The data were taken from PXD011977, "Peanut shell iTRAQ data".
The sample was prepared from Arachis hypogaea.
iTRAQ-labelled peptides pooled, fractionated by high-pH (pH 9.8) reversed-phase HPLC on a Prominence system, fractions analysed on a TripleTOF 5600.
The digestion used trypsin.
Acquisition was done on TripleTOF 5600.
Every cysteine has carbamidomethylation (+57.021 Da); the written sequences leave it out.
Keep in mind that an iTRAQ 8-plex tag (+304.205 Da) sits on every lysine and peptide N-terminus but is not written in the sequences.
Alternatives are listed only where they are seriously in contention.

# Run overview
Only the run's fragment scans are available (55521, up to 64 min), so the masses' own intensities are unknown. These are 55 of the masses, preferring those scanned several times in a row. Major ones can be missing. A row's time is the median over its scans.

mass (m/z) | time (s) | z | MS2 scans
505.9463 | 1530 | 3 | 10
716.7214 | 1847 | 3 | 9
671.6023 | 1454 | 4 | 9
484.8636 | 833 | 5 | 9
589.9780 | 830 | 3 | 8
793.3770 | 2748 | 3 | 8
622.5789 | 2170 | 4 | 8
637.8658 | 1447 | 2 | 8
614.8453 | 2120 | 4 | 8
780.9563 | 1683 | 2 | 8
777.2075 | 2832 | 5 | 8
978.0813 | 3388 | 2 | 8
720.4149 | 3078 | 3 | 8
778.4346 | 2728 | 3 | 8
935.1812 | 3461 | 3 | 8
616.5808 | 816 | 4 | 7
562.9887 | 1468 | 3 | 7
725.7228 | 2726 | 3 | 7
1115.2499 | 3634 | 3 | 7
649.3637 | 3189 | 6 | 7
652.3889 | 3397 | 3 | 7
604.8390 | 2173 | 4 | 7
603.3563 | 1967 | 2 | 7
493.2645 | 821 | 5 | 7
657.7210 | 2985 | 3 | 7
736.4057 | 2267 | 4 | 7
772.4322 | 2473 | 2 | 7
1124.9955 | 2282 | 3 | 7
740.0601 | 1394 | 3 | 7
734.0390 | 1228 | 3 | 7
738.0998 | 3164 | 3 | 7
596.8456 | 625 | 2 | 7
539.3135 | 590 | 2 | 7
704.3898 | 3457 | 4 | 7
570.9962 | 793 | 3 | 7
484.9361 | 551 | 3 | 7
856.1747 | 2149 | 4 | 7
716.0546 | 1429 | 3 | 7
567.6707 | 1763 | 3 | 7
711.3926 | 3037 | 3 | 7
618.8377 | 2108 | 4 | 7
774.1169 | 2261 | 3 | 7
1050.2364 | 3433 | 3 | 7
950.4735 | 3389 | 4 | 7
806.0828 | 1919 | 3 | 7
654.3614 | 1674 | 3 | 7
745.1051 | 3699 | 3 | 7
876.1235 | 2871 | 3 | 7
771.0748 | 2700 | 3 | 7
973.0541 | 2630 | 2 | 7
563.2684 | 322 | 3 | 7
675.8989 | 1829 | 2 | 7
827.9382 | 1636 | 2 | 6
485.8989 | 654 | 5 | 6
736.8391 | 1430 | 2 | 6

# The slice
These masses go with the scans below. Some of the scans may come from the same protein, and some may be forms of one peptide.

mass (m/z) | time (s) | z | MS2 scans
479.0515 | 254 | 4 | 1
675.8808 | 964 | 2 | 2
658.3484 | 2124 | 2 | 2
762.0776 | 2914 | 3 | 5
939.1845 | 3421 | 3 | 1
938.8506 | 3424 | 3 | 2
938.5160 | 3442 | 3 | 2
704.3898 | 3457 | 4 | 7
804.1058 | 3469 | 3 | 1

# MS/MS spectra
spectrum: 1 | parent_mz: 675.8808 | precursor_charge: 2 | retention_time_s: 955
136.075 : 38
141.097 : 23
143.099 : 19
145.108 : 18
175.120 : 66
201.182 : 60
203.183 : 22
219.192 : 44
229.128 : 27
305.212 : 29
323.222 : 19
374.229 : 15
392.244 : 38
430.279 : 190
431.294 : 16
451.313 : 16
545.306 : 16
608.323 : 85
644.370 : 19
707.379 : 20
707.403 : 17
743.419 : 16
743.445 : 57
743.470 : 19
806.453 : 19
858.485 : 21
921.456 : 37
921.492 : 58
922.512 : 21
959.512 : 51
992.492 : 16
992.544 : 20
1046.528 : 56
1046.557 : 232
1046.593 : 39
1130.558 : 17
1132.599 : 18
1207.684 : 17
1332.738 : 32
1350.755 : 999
Peak assignments: 175.12 [y(1)+], 430.28 [y(4)+], 545.31 [y(5)+], 644.37 [y(6)+], 743.45 [y(7)+], 858.49 [y(8)+], 959.51 [y(9)+], 392.24 [b(1)+], 608.32 [b(3)+], 707.38 [b(4)+], 806.45 [b(5)+], 921.49 [b(6)+], 229.13 [y(2)-NH3+], 1350.76 [precursor+], 305.21 [tag ion]
Ranked matches:
1. STDVVDAIAR: secure
Protein: NADH dehydrogenase [ubiquinone] flavoprotein 1, mitochondrial (DS421_19g659390, A0A6B9VDM5)

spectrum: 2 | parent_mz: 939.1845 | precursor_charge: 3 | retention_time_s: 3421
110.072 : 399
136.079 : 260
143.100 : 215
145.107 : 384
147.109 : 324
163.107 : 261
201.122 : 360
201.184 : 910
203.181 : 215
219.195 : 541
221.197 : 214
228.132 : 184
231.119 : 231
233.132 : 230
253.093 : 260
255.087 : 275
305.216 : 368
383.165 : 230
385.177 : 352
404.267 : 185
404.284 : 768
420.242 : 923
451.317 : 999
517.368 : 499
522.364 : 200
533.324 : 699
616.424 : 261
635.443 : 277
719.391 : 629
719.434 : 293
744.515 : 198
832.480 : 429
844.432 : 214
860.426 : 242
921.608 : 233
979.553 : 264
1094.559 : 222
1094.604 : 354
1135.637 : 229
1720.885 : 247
Peak assignments: 451.32 [y(1)+], 522.36 [y(2)+], 635.44 [y(3)+], 404.28 [b(1)+], 517.37 [b(2)+], 616.42 [b(3)+], 1135.64 [b(7)+], 860.43 [b(12)++], 110.07 [imm. H], 305.22 [tag ion]
Ranked matches:
1. VLVQFEDFAN(deam)HNAFELLAK selected as M+1: outside chance
2. VLVQFEDFANHN(deam)AFELLAK selected as M+1: outside chance
Protein: Malic enzyme (Ahy_A05g023259, A0A445D2W2), if the peptide is right

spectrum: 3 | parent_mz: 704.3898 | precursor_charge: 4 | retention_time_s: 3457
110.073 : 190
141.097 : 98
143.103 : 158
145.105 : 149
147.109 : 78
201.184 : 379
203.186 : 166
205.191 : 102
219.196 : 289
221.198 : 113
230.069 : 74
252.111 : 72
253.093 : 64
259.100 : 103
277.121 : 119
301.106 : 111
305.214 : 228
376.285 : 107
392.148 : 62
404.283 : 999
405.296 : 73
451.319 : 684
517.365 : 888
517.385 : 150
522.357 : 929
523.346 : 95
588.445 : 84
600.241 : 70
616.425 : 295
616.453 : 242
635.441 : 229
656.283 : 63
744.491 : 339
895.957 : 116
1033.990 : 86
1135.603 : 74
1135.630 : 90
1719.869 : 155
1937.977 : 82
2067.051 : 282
Peak assignments: 451.32 [y(1)+], 522.36 [y(2)+], 635.44 [y(3)+], 404.28 [b(1)+], 517.37 [b(2)+], 744.49 [b(4)+], 1135.63 [b(7)+], 1719.87 [b(12)+], 895.96 [b(13)++], 1937.98 [b(14)+], 376.29 [a(1)+], 588.45 [a(3)+], 252.11 [int NH], 253.09 [int HN(deam)], 277.12 [int FE], 392.15 [int FED], 110.07 [imm. H], 305.21 [tag ion]
Ranked matches:
1. VLVQFEDFANHN(deam)AFELLAK: uncertain
2. VLVQFEDFAN(deam)HNAFELLAK: uncertain
These differ only in where the modification sits.
Protein: Malic enzyme (Ahy_A05g023259, A0A445D2W2)

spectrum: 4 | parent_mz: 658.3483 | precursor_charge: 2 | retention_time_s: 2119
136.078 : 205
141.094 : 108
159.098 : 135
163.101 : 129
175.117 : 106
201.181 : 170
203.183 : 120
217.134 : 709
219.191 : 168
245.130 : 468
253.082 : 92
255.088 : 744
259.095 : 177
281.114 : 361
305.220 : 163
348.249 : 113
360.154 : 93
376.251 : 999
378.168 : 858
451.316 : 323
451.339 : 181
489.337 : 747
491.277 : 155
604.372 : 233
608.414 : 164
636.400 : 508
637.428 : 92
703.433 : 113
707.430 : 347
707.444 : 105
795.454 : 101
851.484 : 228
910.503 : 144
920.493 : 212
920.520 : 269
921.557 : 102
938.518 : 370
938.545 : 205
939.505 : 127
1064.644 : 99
Peak assignments: 281.11 [y(2)+], 378.17 [y(3)+], 376.25 [b(1)+], 489.34 [b(2)+], 636.40 [b(3)+], 707.44 [b(4)+], 851.48 [b(6)+], 938.52 [b(7)+], 360.15 [y(3)-H2O+], 920.52 [b(7)-H2O+], 348.25 [a(1)+], 608.41 [a(3)+], 217.13 [int PF-CO], 245.13 [int PF]
Ranked matches:
1. AIFASGSPFD: secure
Protein: Malic enzyme (Ahy_A05g023259, A0A445D2W2)

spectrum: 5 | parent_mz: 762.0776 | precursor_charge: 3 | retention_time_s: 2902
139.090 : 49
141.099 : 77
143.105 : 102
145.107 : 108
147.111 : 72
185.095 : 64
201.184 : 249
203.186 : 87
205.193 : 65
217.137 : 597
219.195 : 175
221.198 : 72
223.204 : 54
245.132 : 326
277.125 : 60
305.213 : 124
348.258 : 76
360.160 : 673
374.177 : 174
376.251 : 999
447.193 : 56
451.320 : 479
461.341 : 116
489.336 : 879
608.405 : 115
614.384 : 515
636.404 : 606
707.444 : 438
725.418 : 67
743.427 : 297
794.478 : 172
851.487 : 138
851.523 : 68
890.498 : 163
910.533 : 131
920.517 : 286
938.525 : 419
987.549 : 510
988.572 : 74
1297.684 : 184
Relative to scan 4, this peptide measures about 968.53 Da heavier. Shared peaks include that scan's b(1)+, b(2)+, b(3)+, b(4)+ and b(7)+.
Peak assignments: 451.32 [y(1)+], 614.38 [y(2)+], 743.43 [y(3)+], 890.50 [y(4)+], 987.55 [y(5)+], 376.25 [b(1)+], 489.34 [b(2)+], 636.40 [b(3)+], 707.44 [b(4)+], 794.48 [b(5)+], 938.53 [b(7)+], 1297.68 [b(10)+], 725.42 [y(3)-H2O+], 920.52 [b(7)-H2O+], 348.26 [a(1)+], 461.34 [a(2)+], 608.41 [a(3)+], 910.53 [a(7)+], 185.10 [int SP], 360.16 [int PFD], 447.19 [int SPFD], 305.21 [tag ion]
Ranked matches:
1. AIFASGSPFDPFEYK: secure
Protein: Malic enzyme (Ahy_A05g023259, A0A445D2W2)

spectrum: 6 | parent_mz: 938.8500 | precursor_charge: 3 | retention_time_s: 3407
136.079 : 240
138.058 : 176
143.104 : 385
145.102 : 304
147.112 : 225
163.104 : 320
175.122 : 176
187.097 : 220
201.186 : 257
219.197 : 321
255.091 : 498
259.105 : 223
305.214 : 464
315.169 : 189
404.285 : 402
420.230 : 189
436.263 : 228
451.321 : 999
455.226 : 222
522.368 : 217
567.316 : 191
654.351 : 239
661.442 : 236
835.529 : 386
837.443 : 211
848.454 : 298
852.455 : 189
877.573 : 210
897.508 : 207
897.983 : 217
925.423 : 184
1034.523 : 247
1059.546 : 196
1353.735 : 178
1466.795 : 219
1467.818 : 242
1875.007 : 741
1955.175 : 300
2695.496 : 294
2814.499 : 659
Peak assignments: 451.32 [y(1)+], 522.37 [y(2)+], 877.57 [y(5)+], 897.98 [y(13)++], 404.29 [b(1)+], 1353.74 [b(9)+], 1467.82 [b(10)+], 305.21 [tag ion]
Ranked matches:
1. VLVQFEDFANHN(deam)AFELLAK: outside chance
2. VLVQFEDFAN(deam)HNAFELLAK: outside chance
These differ only in where the modification sits.
Protein: Malic enzyme (Ahy_A05g023259, A0A445D2W2), if the peptide is right

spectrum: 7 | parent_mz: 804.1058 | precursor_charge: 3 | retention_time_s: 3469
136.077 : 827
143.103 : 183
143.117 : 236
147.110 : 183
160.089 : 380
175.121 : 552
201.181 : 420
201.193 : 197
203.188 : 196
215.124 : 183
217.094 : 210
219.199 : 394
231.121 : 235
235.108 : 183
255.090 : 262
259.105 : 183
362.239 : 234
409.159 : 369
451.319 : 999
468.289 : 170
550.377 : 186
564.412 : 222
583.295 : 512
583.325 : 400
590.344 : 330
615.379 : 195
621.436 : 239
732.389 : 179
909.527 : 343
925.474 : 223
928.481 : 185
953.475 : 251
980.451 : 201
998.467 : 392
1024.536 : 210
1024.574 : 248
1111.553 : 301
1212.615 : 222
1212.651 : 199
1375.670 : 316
Peak assignments: 451.32 [y(1)+], 550.38 [y(2)+], 621.44 [y(3)+], 362.24 [b(1)+], 998.47 [b(6)+], 1111.55 [b(7)+], 980.45 [b(6)-H2O+], 136.08 [imm. Y]
Ranked matches:
1. GQEYSELLSEFMAAVK: uncertain
Protein: Malic enzyme (Ahy_A05g023259, A0A445D2W2), if the peptide is right

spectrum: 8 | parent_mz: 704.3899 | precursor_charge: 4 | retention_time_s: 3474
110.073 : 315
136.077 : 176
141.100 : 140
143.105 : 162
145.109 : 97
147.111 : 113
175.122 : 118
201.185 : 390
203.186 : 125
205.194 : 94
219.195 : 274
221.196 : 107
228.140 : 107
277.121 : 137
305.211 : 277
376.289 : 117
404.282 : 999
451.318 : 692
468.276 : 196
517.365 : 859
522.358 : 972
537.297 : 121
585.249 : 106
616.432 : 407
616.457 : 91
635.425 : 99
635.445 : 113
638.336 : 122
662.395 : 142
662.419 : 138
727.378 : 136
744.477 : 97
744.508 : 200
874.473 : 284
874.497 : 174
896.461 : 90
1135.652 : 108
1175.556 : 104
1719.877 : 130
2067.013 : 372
Peak assignments: 451.32 [y(1)+], 522.36 [y(2)+], 635.45 [y(3)+], 404.28 [b(1)+], 517.37 [b(2)+], 616.43 [b(3)+], 1135.65 [b(7)+], 1719.88 [b(12)+], 2067.01 [b(15)+], 376.29 [a(1)+], 277.12 [int FE], 110.07 [imm. H], 305.21 [tag ion]
Ranked matches:
1. VLVQFEDFANHN(deam)AFELLAK: uncertain
2. VLVQFEDFAN(deam)HNAFELLAK: outside chance
3. VLVQFEDFANHNAFELLAK selected as M+1: outside chance
Protein: Malic enzyme (Ahy_A05g023259, A0A445D2W2)

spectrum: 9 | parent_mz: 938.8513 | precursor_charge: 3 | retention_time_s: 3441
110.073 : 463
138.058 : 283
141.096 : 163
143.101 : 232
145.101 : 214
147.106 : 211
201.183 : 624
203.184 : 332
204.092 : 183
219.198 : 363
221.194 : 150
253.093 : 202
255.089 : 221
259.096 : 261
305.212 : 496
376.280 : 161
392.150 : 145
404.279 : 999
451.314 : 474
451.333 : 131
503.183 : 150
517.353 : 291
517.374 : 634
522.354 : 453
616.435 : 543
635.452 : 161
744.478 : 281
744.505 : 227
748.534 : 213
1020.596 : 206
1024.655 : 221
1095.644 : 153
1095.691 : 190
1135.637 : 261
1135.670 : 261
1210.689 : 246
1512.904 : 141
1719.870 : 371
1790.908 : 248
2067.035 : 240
Peak assignments: 451.31 [y(1)+], 522.35 [y(2)+], 635.45 [y(3)+], 748.53 [y(4)+], 1095.69 [y(7)+], 1210.69 [y(8)+], 404.28 [b(1)+], 517.37 [b(2)+], 616.44 [b(3)+], 744.51 [b(4)+], 1020.60 [b(6)+], 1135.64 [b(7)+], 1719.87 [b(12)+], 1790.91 [b(13)+], 2067.04 [b(15)+], 376.28 [a(1)+], 253.09 [int HN(deam)], 110.07 [imm. H], 305.21 [tag ion]
Ranked matches:
1. VLVQFEDFANHN(deam)AFELLAK: probable
2. VLVQFEDFAN(deam)HNAFELLAK: outside chance
These differ only in where the modification sits.
Protein: Malic enzyme (Ahy_A05g023259, A0A445D2W2)

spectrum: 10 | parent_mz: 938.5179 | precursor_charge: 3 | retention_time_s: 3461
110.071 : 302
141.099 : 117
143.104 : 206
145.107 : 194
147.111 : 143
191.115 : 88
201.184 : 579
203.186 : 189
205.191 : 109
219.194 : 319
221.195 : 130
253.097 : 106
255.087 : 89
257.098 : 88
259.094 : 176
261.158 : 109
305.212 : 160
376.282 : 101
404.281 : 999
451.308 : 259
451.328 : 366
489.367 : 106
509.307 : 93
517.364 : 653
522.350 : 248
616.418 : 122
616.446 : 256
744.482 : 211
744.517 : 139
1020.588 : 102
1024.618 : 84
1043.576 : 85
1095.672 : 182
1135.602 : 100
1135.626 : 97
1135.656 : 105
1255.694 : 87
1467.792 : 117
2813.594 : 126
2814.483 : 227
Relative to scan 9, this peptide measures about 1.00 Da lighter. Shared peaks include scan 9's b(1)+, b(2)+, b(6)+, b(7)+, y(2)+ and y(7)+.
Peak assignments: 522.35 [y(2)+], 1024.62 [y(6)+], 1095.67 [y(7)+], 404.28 [b(1)+], 517.36 [b(2)+], 744.48 [b(4)+], 1020.59 [b(6)+], 1135.63 [b(7)+], 1467.79 [b(10)+], 376.28 [a(1)+], 489.37 [a(2)+], 110.07 [imm. H], 305.21 [tag ion]
Ranked matches:
1. VLVQFEDFANHNAFELLAK: secure
Protein: Malic enzyme (Ahy_A05g023259, A0A445D2W2)

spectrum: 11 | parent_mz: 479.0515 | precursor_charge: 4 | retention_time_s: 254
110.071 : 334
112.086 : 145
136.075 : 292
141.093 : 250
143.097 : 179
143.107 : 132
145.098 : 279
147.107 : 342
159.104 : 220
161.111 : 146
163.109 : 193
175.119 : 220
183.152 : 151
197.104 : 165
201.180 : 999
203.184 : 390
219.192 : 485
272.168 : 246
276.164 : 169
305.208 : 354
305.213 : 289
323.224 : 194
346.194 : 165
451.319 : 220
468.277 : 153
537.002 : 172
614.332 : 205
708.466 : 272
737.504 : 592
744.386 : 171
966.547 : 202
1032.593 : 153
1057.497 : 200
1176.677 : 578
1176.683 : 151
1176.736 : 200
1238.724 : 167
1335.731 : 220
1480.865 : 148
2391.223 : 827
Peak assignments: 451.32 [y(1)+], 708.47 [y(3)+], 966.55 [y(5)+], 1176.68 [y(7)+], 737.50 [b(1)+], 112.09 [imm. R-NH3], 305.21 [tag ion]
Ranked matches:
1. KPIEETRK: probable
Protein: Malic enzyme (Ahy_A05g023259, A0A445D2W2)

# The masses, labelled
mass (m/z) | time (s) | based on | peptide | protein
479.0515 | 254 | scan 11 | KPIEETRK | Malic enzyme (A0A445D2W2)
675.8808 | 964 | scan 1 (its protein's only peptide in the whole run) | STDVVDAIAR | NADH dehydrogenase [ubiquinone] flavoprotein 1, mitochondrial (A0A6B9VDM5) (rests on one peptide)
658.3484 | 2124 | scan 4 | AIFASGSPFD | Malic enzyme (A0A445D2W2)
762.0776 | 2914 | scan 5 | AIFASGSPFDPFEYK | Malic enzyme (A0A445D2W2)
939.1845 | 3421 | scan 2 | VLVQFEDFAN(deam)HNAFELLAK selected as M+1 (only a guess) | Malic enzyme (A0A445D2W2), if the peptide is right
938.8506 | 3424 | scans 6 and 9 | VLVQFEDFANHN(deam)AFELLAK (site uncertain) | Malic enzyme (A0A445D2W2)
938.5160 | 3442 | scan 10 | VLVQFEDFANHNAFELLAK | Malic enzyme (A0A445D2W2)
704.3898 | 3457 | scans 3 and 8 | VLVQFEDFANHN(deam)AFELLAK (site uncertain) | Malic enzyme (A0A445D2W2)
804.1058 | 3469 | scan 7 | GQEYSELLSEFMAAVK (only a guess) | Malic enzyme (A0A445D2W2), if the peptide is right

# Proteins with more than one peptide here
- Scans 3, 4, 5, 8, 9, 10 and 11: 4 peptides of Malic enzyme (Ahy_A05g023259, A0A445D2W2). These scans cover residues 292-310, 375-382 and 482-496 of its 606 residues. Scans 2, 6 and 7 may belong here too.